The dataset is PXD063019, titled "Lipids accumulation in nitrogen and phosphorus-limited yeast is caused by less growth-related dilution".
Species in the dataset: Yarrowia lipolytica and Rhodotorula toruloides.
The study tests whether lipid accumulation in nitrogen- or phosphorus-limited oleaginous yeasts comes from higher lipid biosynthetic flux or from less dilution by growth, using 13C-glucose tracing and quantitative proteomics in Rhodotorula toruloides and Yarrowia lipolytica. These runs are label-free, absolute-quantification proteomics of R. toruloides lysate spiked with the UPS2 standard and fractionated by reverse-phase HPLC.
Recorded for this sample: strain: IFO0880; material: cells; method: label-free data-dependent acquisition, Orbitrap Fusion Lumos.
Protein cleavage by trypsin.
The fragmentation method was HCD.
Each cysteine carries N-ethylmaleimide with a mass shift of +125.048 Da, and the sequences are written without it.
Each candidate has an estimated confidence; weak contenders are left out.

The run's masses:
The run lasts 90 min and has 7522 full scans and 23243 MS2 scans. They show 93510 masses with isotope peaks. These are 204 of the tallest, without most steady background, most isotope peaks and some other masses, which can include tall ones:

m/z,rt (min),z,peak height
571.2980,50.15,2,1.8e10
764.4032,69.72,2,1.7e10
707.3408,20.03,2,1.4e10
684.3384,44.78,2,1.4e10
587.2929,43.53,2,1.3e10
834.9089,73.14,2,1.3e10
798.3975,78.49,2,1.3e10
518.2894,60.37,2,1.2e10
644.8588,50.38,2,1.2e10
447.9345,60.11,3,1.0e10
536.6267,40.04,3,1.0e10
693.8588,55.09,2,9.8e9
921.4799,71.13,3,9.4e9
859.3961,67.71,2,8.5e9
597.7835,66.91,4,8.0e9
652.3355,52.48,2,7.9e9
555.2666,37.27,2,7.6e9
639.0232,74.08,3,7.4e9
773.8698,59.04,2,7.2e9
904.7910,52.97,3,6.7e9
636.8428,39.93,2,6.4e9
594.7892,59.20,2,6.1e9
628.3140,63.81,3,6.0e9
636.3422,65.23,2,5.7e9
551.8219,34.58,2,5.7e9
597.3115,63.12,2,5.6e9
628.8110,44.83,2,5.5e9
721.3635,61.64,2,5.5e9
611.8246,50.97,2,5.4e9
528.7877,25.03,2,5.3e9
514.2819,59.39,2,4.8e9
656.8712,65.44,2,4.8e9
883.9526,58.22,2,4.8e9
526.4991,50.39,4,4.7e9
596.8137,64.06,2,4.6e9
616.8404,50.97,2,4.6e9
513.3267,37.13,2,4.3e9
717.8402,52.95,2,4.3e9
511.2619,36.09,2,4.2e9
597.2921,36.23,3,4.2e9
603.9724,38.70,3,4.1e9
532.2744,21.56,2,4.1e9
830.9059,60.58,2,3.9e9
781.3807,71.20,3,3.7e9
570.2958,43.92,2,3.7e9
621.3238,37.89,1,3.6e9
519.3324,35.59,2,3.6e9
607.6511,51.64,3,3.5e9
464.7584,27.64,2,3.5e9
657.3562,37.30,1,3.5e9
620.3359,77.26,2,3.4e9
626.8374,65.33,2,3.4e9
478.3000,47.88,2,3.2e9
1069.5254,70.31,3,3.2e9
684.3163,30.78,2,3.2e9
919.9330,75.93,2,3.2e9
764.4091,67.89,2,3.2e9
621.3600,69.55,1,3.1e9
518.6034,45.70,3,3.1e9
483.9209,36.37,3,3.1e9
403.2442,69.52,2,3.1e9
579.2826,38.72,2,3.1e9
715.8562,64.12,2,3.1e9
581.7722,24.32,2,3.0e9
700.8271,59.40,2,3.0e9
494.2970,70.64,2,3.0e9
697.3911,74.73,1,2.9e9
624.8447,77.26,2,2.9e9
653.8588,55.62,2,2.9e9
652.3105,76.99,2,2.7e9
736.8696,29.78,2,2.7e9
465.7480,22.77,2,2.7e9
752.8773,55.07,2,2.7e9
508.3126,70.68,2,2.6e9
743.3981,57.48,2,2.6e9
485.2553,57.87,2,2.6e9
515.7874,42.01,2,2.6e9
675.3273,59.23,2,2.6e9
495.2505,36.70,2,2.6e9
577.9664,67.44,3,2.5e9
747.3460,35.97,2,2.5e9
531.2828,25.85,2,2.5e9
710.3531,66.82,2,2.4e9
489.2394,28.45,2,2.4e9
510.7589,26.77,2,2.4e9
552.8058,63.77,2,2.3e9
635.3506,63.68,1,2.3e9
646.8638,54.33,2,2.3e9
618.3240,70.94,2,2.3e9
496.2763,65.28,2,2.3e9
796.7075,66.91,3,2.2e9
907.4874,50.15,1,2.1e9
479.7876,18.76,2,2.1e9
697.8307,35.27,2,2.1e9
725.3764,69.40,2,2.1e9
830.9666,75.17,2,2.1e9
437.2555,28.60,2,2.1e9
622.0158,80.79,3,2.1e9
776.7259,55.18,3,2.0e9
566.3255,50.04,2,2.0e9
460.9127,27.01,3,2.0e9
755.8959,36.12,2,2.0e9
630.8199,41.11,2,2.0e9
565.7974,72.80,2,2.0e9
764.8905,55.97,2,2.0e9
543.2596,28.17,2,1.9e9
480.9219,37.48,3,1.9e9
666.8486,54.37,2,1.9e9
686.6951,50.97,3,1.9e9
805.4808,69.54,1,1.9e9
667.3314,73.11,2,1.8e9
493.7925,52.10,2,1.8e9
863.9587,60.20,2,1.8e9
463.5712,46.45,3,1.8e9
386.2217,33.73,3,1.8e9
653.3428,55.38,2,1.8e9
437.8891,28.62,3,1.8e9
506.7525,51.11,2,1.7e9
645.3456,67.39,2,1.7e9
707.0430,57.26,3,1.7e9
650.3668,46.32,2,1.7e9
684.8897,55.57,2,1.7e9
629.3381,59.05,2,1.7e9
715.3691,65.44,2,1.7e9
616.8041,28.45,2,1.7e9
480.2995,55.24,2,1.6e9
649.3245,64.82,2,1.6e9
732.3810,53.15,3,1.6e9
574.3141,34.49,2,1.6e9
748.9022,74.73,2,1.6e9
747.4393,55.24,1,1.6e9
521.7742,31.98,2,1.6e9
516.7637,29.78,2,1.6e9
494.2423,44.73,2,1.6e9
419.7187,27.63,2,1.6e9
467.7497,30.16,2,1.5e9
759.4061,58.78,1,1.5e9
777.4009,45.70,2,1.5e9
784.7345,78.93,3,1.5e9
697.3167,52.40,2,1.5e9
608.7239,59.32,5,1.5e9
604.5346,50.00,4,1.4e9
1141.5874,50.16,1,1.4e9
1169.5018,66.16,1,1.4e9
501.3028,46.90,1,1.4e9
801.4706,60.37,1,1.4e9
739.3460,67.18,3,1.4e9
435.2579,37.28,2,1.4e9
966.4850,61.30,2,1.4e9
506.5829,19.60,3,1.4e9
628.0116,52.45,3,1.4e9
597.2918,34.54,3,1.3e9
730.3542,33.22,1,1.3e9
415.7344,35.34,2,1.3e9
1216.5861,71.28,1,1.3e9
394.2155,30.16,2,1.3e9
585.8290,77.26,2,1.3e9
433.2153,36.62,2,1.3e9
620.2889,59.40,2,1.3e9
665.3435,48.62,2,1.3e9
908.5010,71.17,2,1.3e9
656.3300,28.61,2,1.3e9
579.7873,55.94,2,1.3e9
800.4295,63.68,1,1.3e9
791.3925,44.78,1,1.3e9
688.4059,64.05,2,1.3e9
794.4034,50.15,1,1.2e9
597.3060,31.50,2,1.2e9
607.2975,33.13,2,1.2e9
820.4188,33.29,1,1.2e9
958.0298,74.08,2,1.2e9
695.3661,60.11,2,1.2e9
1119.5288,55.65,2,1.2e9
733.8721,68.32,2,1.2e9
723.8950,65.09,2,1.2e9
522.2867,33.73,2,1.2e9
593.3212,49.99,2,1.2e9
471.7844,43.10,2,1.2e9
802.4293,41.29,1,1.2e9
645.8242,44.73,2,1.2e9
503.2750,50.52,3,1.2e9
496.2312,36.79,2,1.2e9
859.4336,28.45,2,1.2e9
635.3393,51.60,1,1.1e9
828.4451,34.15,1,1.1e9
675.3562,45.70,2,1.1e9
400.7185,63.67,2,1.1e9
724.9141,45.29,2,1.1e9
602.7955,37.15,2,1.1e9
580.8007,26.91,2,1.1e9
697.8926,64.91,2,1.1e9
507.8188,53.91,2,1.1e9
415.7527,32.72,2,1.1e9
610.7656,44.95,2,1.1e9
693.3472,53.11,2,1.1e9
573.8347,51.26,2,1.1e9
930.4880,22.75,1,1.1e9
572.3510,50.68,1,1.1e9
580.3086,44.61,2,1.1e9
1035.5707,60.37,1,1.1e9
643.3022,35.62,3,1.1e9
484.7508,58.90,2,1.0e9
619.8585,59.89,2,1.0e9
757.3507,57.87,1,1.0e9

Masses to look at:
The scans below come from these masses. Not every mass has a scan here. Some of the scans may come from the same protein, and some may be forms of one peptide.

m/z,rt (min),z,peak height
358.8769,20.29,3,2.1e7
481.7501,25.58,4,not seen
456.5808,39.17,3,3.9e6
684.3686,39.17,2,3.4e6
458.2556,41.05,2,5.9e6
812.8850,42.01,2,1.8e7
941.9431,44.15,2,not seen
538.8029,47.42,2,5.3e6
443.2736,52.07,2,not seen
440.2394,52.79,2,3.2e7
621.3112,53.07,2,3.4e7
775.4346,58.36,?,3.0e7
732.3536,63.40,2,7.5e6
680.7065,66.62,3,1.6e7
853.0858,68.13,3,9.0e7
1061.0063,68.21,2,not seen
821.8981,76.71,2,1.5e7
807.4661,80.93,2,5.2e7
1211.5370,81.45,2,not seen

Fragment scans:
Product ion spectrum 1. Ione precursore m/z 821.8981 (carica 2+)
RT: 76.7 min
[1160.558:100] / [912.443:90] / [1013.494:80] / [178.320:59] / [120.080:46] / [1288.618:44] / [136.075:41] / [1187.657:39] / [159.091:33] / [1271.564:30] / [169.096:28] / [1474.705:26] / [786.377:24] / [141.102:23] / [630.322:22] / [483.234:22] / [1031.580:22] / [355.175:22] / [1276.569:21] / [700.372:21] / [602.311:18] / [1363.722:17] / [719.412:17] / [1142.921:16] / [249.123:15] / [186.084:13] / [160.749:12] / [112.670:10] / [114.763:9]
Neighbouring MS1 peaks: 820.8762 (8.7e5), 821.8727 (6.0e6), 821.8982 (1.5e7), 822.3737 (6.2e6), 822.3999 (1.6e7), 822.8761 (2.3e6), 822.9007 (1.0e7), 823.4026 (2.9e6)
Identified fragments: [(912.44, "y8"), (1013.49, "y9 +T"), (1160.56, "y10 +F"), (1288.62, "y11 +Q"), (1474.71, "y12 +W"), (786.38, "y13++ +P"), (169.10, "b2 +AP"), (355.18, "b3 +W"), (483.23, "b4 +Q"), (141.10, "a2"), (249.12, "internal FT"), (120.08, "immonium F"), (136.08, "immonium Y"), (159.09, "immonium W")]
Best match: APWQFTPDAFTYAK - near certain, 99%
From: BY PROTMAP: gi|472588711|gb|EMS26183.1| zinc finger, RING-type protein [Rhodosporidium toruloides NP11] gi|647396501|emb|CDR38769.1| RHTO0S03e13036g1_1 [Rhodosporidium toruloides] (FGENESH: predicted gene_17.8, A0A0K3CNW0)

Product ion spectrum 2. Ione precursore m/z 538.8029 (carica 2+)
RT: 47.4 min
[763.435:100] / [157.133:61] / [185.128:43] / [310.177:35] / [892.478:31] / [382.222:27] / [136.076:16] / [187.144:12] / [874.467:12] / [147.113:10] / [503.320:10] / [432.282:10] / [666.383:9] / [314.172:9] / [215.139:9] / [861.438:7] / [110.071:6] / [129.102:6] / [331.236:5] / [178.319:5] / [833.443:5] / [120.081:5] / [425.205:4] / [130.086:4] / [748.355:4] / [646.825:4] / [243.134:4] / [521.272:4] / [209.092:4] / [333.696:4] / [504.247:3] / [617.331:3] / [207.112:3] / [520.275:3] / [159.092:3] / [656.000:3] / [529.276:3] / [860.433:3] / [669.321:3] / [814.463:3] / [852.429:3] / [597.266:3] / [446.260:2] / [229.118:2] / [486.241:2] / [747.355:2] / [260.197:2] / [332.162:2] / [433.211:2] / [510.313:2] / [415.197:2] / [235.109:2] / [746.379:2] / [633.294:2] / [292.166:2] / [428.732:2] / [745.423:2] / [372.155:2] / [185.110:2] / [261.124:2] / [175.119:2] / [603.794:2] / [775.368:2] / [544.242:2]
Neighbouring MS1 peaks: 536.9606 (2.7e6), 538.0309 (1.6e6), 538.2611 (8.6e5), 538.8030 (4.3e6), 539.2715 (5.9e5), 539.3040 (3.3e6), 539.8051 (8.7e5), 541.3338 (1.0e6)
Identified fragments: [(147.11, "y1 +K"), (260.20, "y2 +L"), (331.24, "y3 +A"), (432.28, "y4 +T"), (503.32, "y5 +A"), (666.38, "y6 +Y"), (333.70, "y6++"), (763.44, "y7 +P"), (382.22, "y7++"), (892.48, "y8 +E"), (185.13, "b2 +AL"), (314.17, "b3 +E"), (746.38, "b7"), (129.10, "y1-H2O"), (130.09, "y1-NH3"), (745.42, "y7-H2O"), (874.47, "y8-H2O"), (157.13, "a2"), (207.11, "internal YA-CO"), (215.14, "internal LE-CO"), (235.11, "internal YA"), (243.13, "internal LE"), (261.12, "internal PY"), (332.16, "internal PYA"), (433.21, "internal PYAT"), (504.25, "internal PYATA"), (617.33, "internal PYATAL"), (136.08, "immonium Y")]
Best match: ALEPYATALK - near certain, 99%
From: BY PROTMAP: gi|472588711|gb|EMS26183.1| zinc finger, RING-type protein [Rhodosporidium toruloides NP11] gi|647396501|emb|CDR38769.1| RHTO0S03e13036g1_1 [Rhodosporidium toruloides] (FGENESH: predicted gene_17.8, A0A0K3CNW0)

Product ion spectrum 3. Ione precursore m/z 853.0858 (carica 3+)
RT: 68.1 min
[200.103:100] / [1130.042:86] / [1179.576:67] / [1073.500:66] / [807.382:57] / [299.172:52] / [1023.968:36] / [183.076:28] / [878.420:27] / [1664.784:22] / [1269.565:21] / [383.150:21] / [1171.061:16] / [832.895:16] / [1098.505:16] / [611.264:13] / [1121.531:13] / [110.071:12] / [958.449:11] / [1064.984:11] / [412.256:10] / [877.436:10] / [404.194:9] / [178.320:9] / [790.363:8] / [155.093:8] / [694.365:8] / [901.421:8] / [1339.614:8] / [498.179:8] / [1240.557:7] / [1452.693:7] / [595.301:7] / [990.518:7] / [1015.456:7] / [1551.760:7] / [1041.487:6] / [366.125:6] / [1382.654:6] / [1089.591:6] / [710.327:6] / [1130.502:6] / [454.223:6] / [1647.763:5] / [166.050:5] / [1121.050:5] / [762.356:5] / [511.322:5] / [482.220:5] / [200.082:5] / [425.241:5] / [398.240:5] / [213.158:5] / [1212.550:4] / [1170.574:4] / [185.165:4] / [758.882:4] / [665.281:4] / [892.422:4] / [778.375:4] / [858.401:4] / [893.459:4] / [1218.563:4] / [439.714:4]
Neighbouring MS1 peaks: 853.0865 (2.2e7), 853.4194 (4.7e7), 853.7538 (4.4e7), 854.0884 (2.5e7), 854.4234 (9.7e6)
Identified fragments: none made
Best match: no reliable match

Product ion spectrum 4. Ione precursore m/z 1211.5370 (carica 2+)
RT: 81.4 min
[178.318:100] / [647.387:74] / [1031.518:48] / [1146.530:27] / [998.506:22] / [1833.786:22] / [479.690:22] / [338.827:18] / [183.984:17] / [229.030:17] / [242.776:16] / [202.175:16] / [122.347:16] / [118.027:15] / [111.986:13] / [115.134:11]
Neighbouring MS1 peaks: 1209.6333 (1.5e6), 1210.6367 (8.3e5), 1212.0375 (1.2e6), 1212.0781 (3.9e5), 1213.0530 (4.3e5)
Identified fragments: [(647.39, "y5"), (1031.52, "y9"), (1146.53, "y10 +D"), (1833.79, "y15")]
Best match: FGEVGVSCEGWDGPDDPYIVR - toss-up, 60%
From: Store-operated calcium entry-associated regulatory factor (FGENESH: predicted gene_15.90, A0A0K3CPP1), if the peptide is right

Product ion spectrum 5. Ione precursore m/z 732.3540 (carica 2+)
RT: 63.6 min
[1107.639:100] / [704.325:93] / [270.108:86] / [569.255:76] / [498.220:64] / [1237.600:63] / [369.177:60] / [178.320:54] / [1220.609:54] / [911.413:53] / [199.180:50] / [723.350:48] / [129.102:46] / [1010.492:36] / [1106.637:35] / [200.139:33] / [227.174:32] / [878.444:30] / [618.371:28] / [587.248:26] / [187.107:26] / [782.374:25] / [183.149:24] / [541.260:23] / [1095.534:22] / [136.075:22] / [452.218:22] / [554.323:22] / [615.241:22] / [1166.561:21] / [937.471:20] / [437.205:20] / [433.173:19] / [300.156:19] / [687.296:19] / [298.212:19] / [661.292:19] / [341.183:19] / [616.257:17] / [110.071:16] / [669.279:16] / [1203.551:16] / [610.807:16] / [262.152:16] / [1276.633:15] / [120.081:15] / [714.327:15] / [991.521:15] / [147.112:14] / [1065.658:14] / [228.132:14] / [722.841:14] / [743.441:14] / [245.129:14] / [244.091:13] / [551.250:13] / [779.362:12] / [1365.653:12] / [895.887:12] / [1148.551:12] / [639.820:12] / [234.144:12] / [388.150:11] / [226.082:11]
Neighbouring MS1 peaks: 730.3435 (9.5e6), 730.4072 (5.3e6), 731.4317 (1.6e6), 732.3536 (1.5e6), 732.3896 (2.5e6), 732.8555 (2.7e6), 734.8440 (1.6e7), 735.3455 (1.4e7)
Identified fragments: [(262.15, "y2 +SR"), (669.28, "y5 +EYD"), (782.37, "y6 +L"), (911.41, "y7 +E"), (1010.49, "y8 +V"), (1220.61, "y10 +PL"), (610.81, "y10++"), (244.09, "b2 +QD"), (245.13, "y2-NH3"), (226.08, "b2-H2O"), (437.21, "b4-NH3"), (723.35, "precursor-H2O++"), (136.08, "immonium Y")]
Best match: QDPLVELEYDSR - very likely, 90%
From: alcohol dehydrogenase (FGENESH: predicted gene_7.349, A0A0K3CGK2)

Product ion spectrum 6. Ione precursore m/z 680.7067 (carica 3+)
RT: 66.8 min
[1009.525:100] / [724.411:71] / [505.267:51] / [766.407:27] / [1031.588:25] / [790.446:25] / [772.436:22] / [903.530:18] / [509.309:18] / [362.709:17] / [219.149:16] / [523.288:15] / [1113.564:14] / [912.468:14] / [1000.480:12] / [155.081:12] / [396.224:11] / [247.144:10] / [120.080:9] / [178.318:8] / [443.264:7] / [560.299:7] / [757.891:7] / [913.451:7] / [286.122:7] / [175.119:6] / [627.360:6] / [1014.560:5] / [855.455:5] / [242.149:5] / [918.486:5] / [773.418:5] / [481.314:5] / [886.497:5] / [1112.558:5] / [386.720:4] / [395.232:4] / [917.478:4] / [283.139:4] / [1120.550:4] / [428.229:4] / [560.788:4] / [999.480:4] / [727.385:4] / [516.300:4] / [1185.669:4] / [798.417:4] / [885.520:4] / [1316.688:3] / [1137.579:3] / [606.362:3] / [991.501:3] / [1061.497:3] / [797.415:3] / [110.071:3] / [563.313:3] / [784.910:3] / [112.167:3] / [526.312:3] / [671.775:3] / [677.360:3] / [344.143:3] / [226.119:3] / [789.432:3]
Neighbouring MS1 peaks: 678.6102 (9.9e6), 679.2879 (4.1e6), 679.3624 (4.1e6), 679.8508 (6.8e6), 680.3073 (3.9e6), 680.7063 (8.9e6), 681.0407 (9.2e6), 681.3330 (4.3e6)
Identified fragments: [(175.12, "y1 +R"), (526.31, "y4 +LTH"), (627.36, "y5 +T"), (724.41, "y6 +P"), (362.71, "y6++"), (855.46, "y7 +M"), (428.23, "y7++"), (912.47, "y8 +G"), (1009.53, "y9 +P"), (505.27, "y9++"), (1137.58, "y10 +Q"), (766.41, "y14++"), (396.22, "b4"), (509.31, "b5 +L"), (606.36, "b6 +P"), (790.45, "b8 +PS"), (903.53, "b9 +L"), (1031.59, "b10 +Q"), (1185.67, "b12 +PG"), (1120.55, "y10-NH3"), (560.79, "y10-NH3++"), (757.89, "y14-NH3++"), (772.44, "b8-H2O"), (773.42, "b8-NH3"), (885.52, "b9-H2O"), (886.50, "b9-NH3"), (1014.56, "b10-NH3"), (481.31, "a5"), (155.08, "internal PG"), (226.12, "internal QP"), (242.15, "internal LQ"), (283.14, "internal PAN"), (286.12, "internal PGM"), (395.23, "internal LPPS"), (523.29, "internal PPSLQ"), (110.07, "immonium H")]
Best match: IPANLPPSLQPGMPTLTHR - very likely, 95%
From: alcohol dehydrogenase (FGENESH: predicted gene_7.349, A0A0K3CGK2)
Likely interfering peptide: FVLSDAYTSLSR [z=2] - b2 247.14, y5 563.31, y7 797.42, y9 999.48, y10 1112.56

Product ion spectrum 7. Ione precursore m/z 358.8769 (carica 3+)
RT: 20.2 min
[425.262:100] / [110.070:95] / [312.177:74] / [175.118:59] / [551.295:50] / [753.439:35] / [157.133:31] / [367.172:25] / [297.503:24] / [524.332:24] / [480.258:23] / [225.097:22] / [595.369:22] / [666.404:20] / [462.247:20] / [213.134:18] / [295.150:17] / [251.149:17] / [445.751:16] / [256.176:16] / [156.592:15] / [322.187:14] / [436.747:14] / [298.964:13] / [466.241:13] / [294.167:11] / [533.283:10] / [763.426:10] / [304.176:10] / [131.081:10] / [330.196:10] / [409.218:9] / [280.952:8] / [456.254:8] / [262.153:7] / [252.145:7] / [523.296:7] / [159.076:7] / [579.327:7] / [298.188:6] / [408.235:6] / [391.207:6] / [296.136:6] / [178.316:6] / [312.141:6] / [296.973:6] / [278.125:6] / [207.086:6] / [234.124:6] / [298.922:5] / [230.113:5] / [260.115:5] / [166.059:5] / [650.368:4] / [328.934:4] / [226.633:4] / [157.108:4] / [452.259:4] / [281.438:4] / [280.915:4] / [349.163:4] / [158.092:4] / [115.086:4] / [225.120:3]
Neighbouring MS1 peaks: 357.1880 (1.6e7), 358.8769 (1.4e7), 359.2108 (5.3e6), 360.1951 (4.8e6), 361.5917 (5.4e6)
Identified fragments: [(175.12, "y1 +R"), (312.18, "y2 +H"), (156.59, "y2++"), (425.26, "y3 +L"), (213.13, "y3++"), (524.33, "y4 +V"), (595.37, "y5 +A"), (298.19, "y5++"), (666.40, "y6 +A"), (753.44, "y7 +S"), (445.75, "y8++ +H"), (297.50, "y8+++"), (322.19, "b3 +ALH"), (409.22, "b4 +S"), (480.26, "b5 +A"), (551.30, "b6 +A"), (650.37, "b7 +V"), (157.11, "y1-H2O"), (158.09, "y1-NH3"), (294.17, "y2-H2O"), (295.15, "y2-NH3"), (408.24, "y3-NH3"), (436.75, "y8-H2O++"), (304.18, "b3-H2O"), (391.21, "b4-H2O"), (462.25, "b5-H2O"), (533.28, "b6-H2O"), (157.13, "a2"), (452.26, "a5"), (523.30, "a6"), (131.08, "internal SA-CO"), (159.08, "internal SA"), (207.09, "internal HS-H2O"), (225.10, "internal HS"), (230.11, "internal SAA"), (251.15, "internal LH"), (278.13, "internal HSA-H2O"), (296.14, "internal HSA"), (367.17, "internal HSAA"), (110.07, "immonium H")]
Best match: ALHSAAVLHR - near certain, 99%
From: Mitogen-activated protein kinase (FGENESH: predicted gene_2.145, A0A0K3C9B7)

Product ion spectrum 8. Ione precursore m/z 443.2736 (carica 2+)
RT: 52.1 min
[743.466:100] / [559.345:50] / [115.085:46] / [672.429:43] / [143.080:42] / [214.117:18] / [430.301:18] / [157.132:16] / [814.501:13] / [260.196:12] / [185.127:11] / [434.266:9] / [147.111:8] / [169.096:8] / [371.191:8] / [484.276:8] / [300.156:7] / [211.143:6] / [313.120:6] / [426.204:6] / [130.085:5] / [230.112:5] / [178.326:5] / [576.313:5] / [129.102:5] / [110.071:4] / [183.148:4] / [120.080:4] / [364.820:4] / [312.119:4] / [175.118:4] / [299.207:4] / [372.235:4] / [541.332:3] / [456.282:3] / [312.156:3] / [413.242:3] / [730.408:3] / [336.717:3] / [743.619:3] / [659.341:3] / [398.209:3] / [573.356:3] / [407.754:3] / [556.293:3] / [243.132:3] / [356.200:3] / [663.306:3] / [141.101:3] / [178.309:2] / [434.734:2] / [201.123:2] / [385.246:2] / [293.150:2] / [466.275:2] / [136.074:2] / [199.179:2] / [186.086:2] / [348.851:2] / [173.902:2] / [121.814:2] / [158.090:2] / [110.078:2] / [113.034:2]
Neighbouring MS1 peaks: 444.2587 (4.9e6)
Identified fragments: [(147.11, "y1 +K"), (260.20, "y2 +L"), (430.30, "y4 +GI"), (559.35, "y5 +E"), (672.43, "y6 +I"), (336.72, "y6++"), (743.47, "y7 +A"), (372.24, "y7++"), (814.50, "y8 +A"), (407.75, "y8++"), (143.08, "b2 +AA"), (214.12, "b3 +A"), (129.10, "y1-H2O"), (130.09, "y1-NH3"), (541.33, "y5-H2O"), (115.09, "a2"), (434.27, "precursor-H2O++"), (157.13, "internal AI-CO"), (185.13, "internal AI"), (243.13, "internal IE"), (300.16, "internal IEG"), (371.19, "internal AIEG")]
Best match: AAAIEGILK - near certain, 99%
From: Fatty acid-binding protein (SCP2, P80547, Yarrowia lipolytica)

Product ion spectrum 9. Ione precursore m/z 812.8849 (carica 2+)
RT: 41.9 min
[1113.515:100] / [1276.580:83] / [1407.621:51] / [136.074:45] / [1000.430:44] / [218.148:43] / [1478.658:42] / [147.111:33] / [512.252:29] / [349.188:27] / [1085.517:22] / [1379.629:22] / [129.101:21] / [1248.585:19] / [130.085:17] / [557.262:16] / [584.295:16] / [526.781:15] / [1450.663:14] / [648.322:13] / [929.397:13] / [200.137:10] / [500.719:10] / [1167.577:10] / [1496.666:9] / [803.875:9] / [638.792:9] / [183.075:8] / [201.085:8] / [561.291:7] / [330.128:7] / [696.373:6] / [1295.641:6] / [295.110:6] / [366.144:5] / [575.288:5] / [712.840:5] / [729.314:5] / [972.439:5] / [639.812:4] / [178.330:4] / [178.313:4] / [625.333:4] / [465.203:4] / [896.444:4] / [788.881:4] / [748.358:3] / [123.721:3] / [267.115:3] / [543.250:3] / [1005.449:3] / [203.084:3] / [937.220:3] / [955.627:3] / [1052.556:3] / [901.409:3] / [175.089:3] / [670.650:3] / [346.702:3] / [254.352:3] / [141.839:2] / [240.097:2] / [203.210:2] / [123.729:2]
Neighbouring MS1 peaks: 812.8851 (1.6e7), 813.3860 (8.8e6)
Identified fragments: [(147.11, "y1 +K"), (218.15, "y2 +A"), (349.19, "y3 +M"), (512.25, "y4 +Y"), (625.33, "y5 +I"), (696.37, "y6 +A"), (896.44, "y8 +AE"), (1052.56, "y9 +R"), (526.78, "y9++"), (1167.58, "y10 +D"), (584.30, "y10++"), (1295.64, "y11 +Q"), (648.32, "y11++"), (712.84, "y12++ +E"), (748.36, "y13++ +A"), (201.09, "b2 +(+42.01)-SA"), (330.13, "b3 +E"), (729.31, "b6 +QDR"), (929.40, "b8 +AE"), (465.20, "b8++"), (1000.43, "b9 +A"), (500.72, "b9++"), (1113.52, "b10 +I"), (557.26, "b10++"), (1276.58, "b11 +Y"), (638.79, "b11++"), (1407.62, "b12 +M"), (1478.66, "b13 +A"), (129.10, "y1-H2O"), (130.09, "y1-NH3"), (200.14, "y2-H2O"), (575.29, "y10-H2O++"), (639.81, "y11-NH3++"), (183.08, "b2-H2O"), (972.44, "a9"), (1085.52, "a10"), (1248.59, "a11"), (1379.63, "a12"), (1450.66, "a13"), (803.88, "precursor-H2O++"), (175.09, "internal MA-CO"), (203.08, "internal MA"), (267.12, "internal YM-CO"), (295.11, "internal YM"), (366.14, "internal YMA"), (136.07, "immonium Y")]
Best match: (+42.01)-SAEQDRAEAIYMAK - near certain, 99%
From: BY PROTMAP: gi|472584330|gb|EMS21924.1| protein of 14-3-3 protein family [Rhodosporidium toruloides NP11] gi|647395337|emb|CDR36665.1| RHTO0S02e05248g1_1 [Rhodosporidium toruloides] (FGENESH: predicted gene_8.327, A0A0K3CN55)

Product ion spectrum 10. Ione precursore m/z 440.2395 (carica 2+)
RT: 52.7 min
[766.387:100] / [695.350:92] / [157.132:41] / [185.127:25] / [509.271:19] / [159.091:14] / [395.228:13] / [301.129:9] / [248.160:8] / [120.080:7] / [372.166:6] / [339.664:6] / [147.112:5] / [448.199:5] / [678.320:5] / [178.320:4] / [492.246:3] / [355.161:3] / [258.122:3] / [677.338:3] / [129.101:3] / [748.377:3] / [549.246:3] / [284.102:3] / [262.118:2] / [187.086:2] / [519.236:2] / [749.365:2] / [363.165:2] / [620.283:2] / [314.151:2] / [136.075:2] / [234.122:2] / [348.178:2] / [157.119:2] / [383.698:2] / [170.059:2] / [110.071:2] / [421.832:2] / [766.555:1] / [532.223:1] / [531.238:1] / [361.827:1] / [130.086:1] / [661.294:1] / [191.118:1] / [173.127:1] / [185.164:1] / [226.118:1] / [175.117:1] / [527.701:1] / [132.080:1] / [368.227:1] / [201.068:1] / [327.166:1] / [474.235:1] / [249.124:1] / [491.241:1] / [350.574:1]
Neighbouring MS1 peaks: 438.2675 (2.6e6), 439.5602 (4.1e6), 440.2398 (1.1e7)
Identified fragments: [(147.11, "y1 +K"), (248.16, "y2 +T"), (395.23, "y3 +F"), (509.27, "y4 +N"), (695.35, "y5 +W"), (348.18, "y5++"), (766.39, "y6 +A"), (383.70, "y6++"), (185.13, "b2 +IA"), (129.10, "y1-H2O"), (130.09, "y1-NH3"), (492.25, "y4-NH3"), (677.34, "y5-H2O"), (678.32, "y5-NH3"), (339.66, "y5-NH3++"), (748.38, "y6-H2O"), (749.37, "y6-NH3"), (157.13, "a2"), (234.12, "internal NF-CO"), (249.12, "internal FT"), (258.12, "internal AW"), (262.12, "internal NF"), (301.13, "internal WN"), (363.17, "internal NFT"), (372.17, "internal AWN"), (448.20, "internal WNF"), (519.24, "internal AWNF"), (549.25, "internal WNFT"), (120.08, "immonium F"), (159.09, "immonium W")]
Best match: IAWNFTK - near certain, 99%
From: Trehalase (FGENESH: predicted gene_1.189, A0A0K3C663)

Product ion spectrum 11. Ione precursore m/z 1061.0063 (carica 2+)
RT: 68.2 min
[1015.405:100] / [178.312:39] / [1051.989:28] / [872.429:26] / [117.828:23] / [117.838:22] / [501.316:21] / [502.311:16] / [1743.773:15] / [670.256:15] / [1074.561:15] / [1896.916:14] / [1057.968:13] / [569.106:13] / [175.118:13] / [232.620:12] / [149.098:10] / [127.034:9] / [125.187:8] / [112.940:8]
Identified fragments: none made
Best match: no peptide assigned

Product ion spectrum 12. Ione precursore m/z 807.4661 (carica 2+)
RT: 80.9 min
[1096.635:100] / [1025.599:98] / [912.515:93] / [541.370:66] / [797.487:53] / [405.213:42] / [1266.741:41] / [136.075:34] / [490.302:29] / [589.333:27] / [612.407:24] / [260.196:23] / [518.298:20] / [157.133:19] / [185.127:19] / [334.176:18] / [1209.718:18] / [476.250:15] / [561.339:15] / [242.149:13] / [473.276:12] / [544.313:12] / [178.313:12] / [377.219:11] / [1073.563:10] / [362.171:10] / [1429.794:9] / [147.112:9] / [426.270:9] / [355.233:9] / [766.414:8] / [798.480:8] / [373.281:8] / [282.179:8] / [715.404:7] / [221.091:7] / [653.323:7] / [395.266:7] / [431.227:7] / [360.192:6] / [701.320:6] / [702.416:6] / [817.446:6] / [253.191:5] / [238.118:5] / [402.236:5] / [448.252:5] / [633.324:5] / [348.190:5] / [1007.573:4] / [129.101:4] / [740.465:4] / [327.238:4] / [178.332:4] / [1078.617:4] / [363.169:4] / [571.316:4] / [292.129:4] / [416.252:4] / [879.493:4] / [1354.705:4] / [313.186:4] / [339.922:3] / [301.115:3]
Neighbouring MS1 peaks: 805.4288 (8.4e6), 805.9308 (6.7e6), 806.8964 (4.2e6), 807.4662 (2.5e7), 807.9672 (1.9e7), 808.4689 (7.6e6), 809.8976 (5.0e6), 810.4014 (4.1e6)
Identified fragments: [(147.11, "y1 +K"), (260.20, "y2 +L"), (373.28, "y3 +I"), (541.37, "y5 +PA"), (612.41, "y6 +A"), (740.47, "y7 +Q"), (797.49, "y8 +G"), (912.52, "y9 +N(+0.98)"), (1025.60, "y10 +L"), (1096.64, "y11 +A"), (1209.72, "y12 +L"), (1266.74, "y13 +G"), (1429.79, "y14 +Y"), (715.40, "y14++"), (185.13, "b2 +AL"), (348.19, "b3 +Y"), (405.21, "b4 +G"), (518.30, "b5 +L"), (589.33, "b6 +A"), (702.42, "b7 +L"), (817.45, "b8 +N(+0.98)"), (1073.56, "b11 +GQA"), (129.10, "y1-H2O"), (448.25, "y9-NH3++"), (157.13, "a2"), (377.22, "a4"), (490.30, "a5"), (561.34, "a6"), (221.09, "internal YG"), (242.15, "internal GLA"), (282.18, "internal PAI"), (301.12, "internal N(+0.98)GQ"), (334.18, "internal LYG"), (355.23, "internal GLAL"), (395.27, "internal PAIL"), (136.08, "immonium Y")]
Best match: ALYGLALN(+0.98)GQAPAILK - near certain, 99%
From: Amino acid transporter (FGENESH: predicted gene_11.325, A0A0K3CLZ8)

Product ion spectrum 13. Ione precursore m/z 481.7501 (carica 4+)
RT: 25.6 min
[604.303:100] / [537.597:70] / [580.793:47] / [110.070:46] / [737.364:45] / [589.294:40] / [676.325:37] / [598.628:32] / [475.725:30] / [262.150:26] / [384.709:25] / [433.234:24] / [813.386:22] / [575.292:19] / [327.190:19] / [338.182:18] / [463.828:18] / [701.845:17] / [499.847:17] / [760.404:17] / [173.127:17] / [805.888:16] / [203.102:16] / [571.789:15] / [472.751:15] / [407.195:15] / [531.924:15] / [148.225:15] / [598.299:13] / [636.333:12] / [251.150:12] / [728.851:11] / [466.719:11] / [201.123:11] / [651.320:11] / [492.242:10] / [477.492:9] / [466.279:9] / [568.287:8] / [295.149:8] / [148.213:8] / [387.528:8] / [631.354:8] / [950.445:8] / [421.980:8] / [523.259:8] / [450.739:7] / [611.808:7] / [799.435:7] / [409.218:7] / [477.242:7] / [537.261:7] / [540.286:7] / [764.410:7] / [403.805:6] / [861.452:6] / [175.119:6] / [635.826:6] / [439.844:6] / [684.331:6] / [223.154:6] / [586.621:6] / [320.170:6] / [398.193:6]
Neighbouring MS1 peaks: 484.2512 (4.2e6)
Identified fragments: [(175.12, "y1 +R"), (262.15, "y2 +S"), (492.24, "y4 +TE"), (589.29, "y5 +P"), (295.15, "y5++"), (676.33, "y6 +S"), (813.39, "y7 +H"), (407.20, "y7++"), (950.45, "y8 +H"), (475.73, "y8++"), (580.79, "y10++ +PL"), (387.53, "y10+++"), (701.85, "y12++ +NQ"), (737.36, "y13++ +A"), (805.89, "y14++ +H"), (537.60, "y14+++"), (575.29, "y15+++ +L"), (604.30, "y16+++ +S"), (201.12, "b2 +IS"), (764.41, "b7"), (861.45, "b8 +P"), (398.19, "y7-H2O++"), (466.72, "y8-H2O++"), (523.26, "y9-H2O++"), (571.79, "y10-H2O++"), (728.85, "y13-NH3++"), (173.13, "a2"), (477.24, "precursor-H2O++++"), (477.49, "precursor-NH3++++"), (223.15, "internal LH-CO"), (251.15, "internal LH"), (320.17, "internal SLH-H2O"), (338.18, "internal SLH"), (409.22, "internal SLHA"), (110.07, "immonium H")]
Best match: ISLHANQPLHHSPTESR - near certain, 99%
From: alcohol dehydrogenase (FGENESH: predicted gene_7.349, A0A0K3CGK2)

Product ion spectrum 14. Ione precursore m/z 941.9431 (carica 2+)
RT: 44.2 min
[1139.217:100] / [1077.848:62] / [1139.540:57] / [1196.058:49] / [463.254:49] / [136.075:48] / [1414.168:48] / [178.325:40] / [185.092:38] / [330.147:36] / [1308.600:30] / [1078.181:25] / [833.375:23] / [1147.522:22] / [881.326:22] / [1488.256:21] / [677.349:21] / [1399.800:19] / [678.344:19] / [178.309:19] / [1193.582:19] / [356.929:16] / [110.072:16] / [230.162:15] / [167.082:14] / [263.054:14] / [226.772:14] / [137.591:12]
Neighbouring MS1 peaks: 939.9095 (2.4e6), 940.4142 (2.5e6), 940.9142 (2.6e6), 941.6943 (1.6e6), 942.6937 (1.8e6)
Identified fragments: none made
Best match: none found

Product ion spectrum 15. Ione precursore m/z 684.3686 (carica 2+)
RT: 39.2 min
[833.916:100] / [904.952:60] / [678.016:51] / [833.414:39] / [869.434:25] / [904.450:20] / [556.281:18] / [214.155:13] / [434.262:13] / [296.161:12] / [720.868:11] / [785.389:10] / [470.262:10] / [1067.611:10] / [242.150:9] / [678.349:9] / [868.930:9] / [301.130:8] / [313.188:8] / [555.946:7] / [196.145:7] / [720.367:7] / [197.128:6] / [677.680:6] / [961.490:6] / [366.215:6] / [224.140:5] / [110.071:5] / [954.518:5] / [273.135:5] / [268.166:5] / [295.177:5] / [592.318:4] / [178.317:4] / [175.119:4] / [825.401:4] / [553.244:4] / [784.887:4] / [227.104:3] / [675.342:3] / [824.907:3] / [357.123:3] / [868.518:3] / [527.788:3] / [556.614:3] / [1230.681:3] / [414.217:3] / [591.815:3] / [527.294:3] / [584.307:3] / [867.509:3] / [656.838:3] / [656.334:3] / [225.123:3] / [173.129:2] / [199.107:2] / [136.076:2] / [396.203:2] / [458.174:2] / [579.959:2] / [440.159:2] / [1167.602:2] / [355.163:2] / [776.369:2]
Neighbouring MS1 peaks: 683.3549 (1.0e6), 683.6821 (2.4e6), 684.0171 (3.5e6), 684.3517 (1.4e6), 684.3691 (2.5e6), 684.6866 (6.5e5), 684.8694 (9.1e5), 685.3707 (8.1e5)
Identified fragments: [(470.26, "y4"), (954.52, "y9"), (1067.61, "y10 +I"), (1230.68, "y11 +Y"), (301.13, "b2 +HY"), (414.22, "b3 +I"), (556.28, "b5 +AA"), (396.20, "b3-H2O"), (273.14, "a2"), (110.07, "immonium H"), (136.08, "immonium Y")]
Best match: HYIAATLQPPEK - very likely, 90%
From: BY PROTMAP: gi|472587415|gb|EMS24914.1| zinc-binding oxidoreductase CipB [Rhodosporidium toruloides NP11] gi|647401347|emb|CDR47521.1| RHTO0S14e04742g1_1 [Rhodosporidium toruloides] (FGENESH: predicted gene_2.692, A0A0K3CAJ3)

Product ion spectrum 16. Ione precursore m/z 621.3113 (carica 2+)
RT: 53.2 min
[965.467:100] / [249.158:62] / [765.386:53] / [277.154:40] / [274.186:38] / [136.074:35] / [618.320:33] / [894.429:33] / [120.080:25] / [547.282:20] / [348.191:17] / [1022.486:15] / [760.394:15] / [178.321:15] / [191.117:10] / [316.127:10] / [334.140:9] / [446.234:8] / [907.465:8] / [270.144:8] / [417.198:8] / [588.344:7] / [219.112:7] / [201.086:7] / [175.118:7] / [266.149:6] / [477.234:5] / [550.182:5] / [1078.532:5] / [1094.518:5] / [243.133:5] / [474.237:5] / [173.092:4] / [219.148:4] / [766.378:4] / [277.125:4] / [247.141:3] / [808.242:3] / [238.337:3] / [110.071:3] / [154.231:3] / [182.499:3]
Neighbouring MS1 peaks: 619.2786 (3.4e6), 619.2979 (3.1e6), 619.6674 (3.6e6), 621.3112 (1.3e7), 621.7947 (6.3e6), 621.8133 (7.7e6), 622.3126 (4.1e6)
Identified fragments: [(175.12, "y1 +R"), (274.19, "y2 +V"), (446.23, "y4 +GD"), (547.28, "y5 +T"), (618.32, "y6 +A"), (765.39, "y7 +F"), (894.43, "y8 +E"), (965.47, "y9 +A"), (277.15, "b2 +YL"), (348.19, "b3 +A"), (477.23, "b4 +E"), (249.16, "a2"), (173.09, "internal AT"), (191.12, "internal FA-CO"), (201.09, "internal AE"), (219.11, "internal FA"), (120.08, "immonium F"), (136.07, "immonium Y")]
Best match: YLAEFATGDVR - near certain, 99%
From: BY PROTMAP: gi|472584330|gb|EMS21924.1| protein of 14-3-3 protein family [Rhodosporidium toruloides NP11] gi|647395337|emb|CDR36665.1| RHTO0S02e05248g1_1 [Rhodosporidium toruloides] (FGENESH: predicted gene_8.327, A0A0K3CN55)

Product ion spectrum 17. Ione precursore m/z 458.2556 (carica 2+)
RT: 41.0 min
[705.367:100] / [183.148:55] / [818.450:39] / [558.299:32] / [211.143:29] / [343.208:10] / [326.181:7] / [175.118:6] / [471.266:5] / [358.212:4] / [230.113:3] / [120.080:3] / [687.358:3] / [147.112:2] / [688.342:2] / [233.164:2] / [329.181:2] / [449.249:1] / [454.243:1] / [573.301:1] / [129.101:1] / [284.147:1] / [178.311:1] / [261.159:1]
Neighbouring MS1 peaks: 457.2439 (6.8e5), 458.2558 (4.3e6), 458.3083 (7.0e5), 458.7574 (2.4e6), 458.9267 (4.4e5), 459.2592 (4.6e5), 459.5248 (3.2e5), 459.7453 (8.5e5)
Identified fragments: [(175.12, "y1 +R"), (343.21, "y3 +PA"), (471.27, "y4 +Q"), (558.30, "y5 +S"), (705.37, "y6 +F"), (818.45, "y7 +L"), (211.14, "b2 +PL"), (358.21, "b3 +F"), (573.30, "b5 +SQ"), (326.18, "y3-NH3"), (454.24, "y4-NH3"), (687.36, "y6-H2O"), (688.34, "y6-NH3"), (183.15, "a2"), (449.25, "precursor-H2O++"), (233.16, "internal LF-CO"), (261.16, "internal LF"), (120.08, "immonium F")]
Best match: PLFSQPAR - near certain, 99%
From: Ceramide glucosyltransferase (RHTO0S_07e06634g, A0A061B5W5)

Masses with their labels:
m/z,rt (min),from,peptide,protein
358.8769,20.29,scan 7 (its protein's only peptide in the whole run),ALHSAAVLHR,Mitogen-activated protein kinase (A0A0K3C9B7) (rests on one peptide)
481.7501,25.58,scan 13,ISLHANQPLHHSPTESR,alcohol dehydrogenase (A0A0K3CGK2)
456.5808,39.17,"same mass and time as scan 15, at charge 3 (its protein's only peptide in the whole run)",HYIAATLQPPEK,BY PROTMAP: gi|472587415|gb|EMS24914.1| zinc-binding oxidoreductase CipB [Rhodosporidium toruloides NP11] gi|647401347|emb|CDR47521.1| RHTO0S14e04742g1_1 [Rhodosporidium toruloides] (A0A0K3CAJ3) (rests on one peptide)
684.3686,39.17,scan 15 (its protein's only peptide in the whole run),HYIAATLQPPEK,BY PROTMAP: gi|472587415|gb|EMS24914.1| zinc-binding oxidoreductase CipB [Rhodosporidium toruloides NP11] gi|647401347|emb|CDR47521.1| RHTO0S14e04742g1_1 [Rhodosporidium toruloides] (A0A0K3CAJ3) (rests on one peptide)
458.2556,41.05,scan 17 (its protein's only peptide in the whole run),PLFSQPAR,Ceramide glucosyltransferase (A0A061B5W5) (rests on one peptide)
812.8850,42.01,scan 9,(+42.01)-SAEQDRAEAIYMAK,BY PROTMAP: gi|472584330|gb|EMS21924.1| protein of 14-3-3 protein family [Rhodosporidium toruloides NP11] gi|647395337|emb|CDR36665.1| RHTO0S02e05248g1_1 [Rhodosporidium toruloides] (A0A0K3CN55)
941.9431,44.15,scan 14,unknown,-
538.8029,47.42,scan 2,ALEPYATALK,"BY PROTMAP: gi|472588711|gb|EMS26183.1| zinc finger, RING-type protein [Rhodosporidium toruloides NP11] gi|647396501|emb|CDR38769.1| RHTO0S03e13036g1_1 [Rhodosporidium toruloides] (A0A0K3CNW0)"
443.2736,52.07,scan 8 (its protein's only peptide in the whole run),AAAIEGILK,SCP2 (rests on one peptide)
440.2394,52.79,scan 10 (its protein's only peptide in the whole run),IAWNFTK,Trehalase (A0A0K3C663) (rests on one peptide)
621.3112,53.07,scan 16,YLAEFATGDVR,BY PROTMAP: gi|472584330|gb|EMS21924.1| protein of 14-3-3 protein family [Rhodosporidium toruloides NP11] gi|647395337|emb|CDR36665.1| RHTO0S02e05248g1_1 [Rhodosporidium toruloides] (A0A0K3CN55)
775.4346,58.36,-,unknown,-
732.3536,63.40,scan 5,QDPLVELEYDSR,alcohol dehydrogenase (A0A0K3CGK2)
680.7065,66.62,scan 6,IPANLPPSLQPGMPTLTHR,alcohol dehydrogenase (A0A0K3CGK2)
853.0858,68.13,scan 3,unknown,-
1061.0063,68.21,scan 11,unknown,-
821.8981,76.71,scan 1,APWQFTPDAFTYAK,"BY PROTMAP: gi|472588711|gb|EMS26183.1| zinc finger, RING-type protein [Rhodosporidium toruloides NP11] gi|647396501|emb|CDR38769.1| RHTO0S03e13036g1_1 [Rhodosporidium toruloides] (A0A0K3CNW0)"
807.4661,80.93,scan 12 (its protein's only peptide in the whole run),ALYGLALN(+0.98)GQAPAILK,Amino acid transporter (A0A0K3CLZ8) (rests on one peptide)
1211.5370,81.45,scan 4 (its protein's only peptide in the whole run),FGEVGVSCEGWDGPDDPYIVR (uncertain),"Store-operated calcium entry-associated regulatory factor (A0A0K3CPP1), if the peptide is right (rests on one peptide)"

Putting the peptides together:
- Scans 1 and 2: 2 peptides of BY PROTMAP: gi|472588711|gb|EMS26183.1| zinc finger, RING-type protein [Rhodosporidium toruloides NP11] gi|647396501|emb|CDR38769.1| RHTO0S03e13036g1_1 [Rhodosporidium toruloides] (FGENESH: predicted gene_17.8, A0A0K3CNW0). These scans cover residues 282-295 and 567-576 of its 757 residues.
- Scans 5, 6 and 13: 3 peptides of alcohol dehydrogenase (FGENESH: predicted gene_7.349, A0A0K3CGK2). These scans cover residues 882-893, 1006-1024 and 1804-1820 of its 2991 residues.
- Scans 9 and 16: 2 peptides of BY PROTMAP: gi|472584330|gb|EMS21924.1| protein of 14-3-3 protein family [Rhodosporidium toruloides NP11] gi|647395337|emb|CDR36665.1| RHTO0S02e05248g1_1 [Rhodosporidium toruloides] (FGENESH: predicted gene_8.327, A0A0K3CN55). These scans cover residues 2-15 and 134-144 of its 233 residues.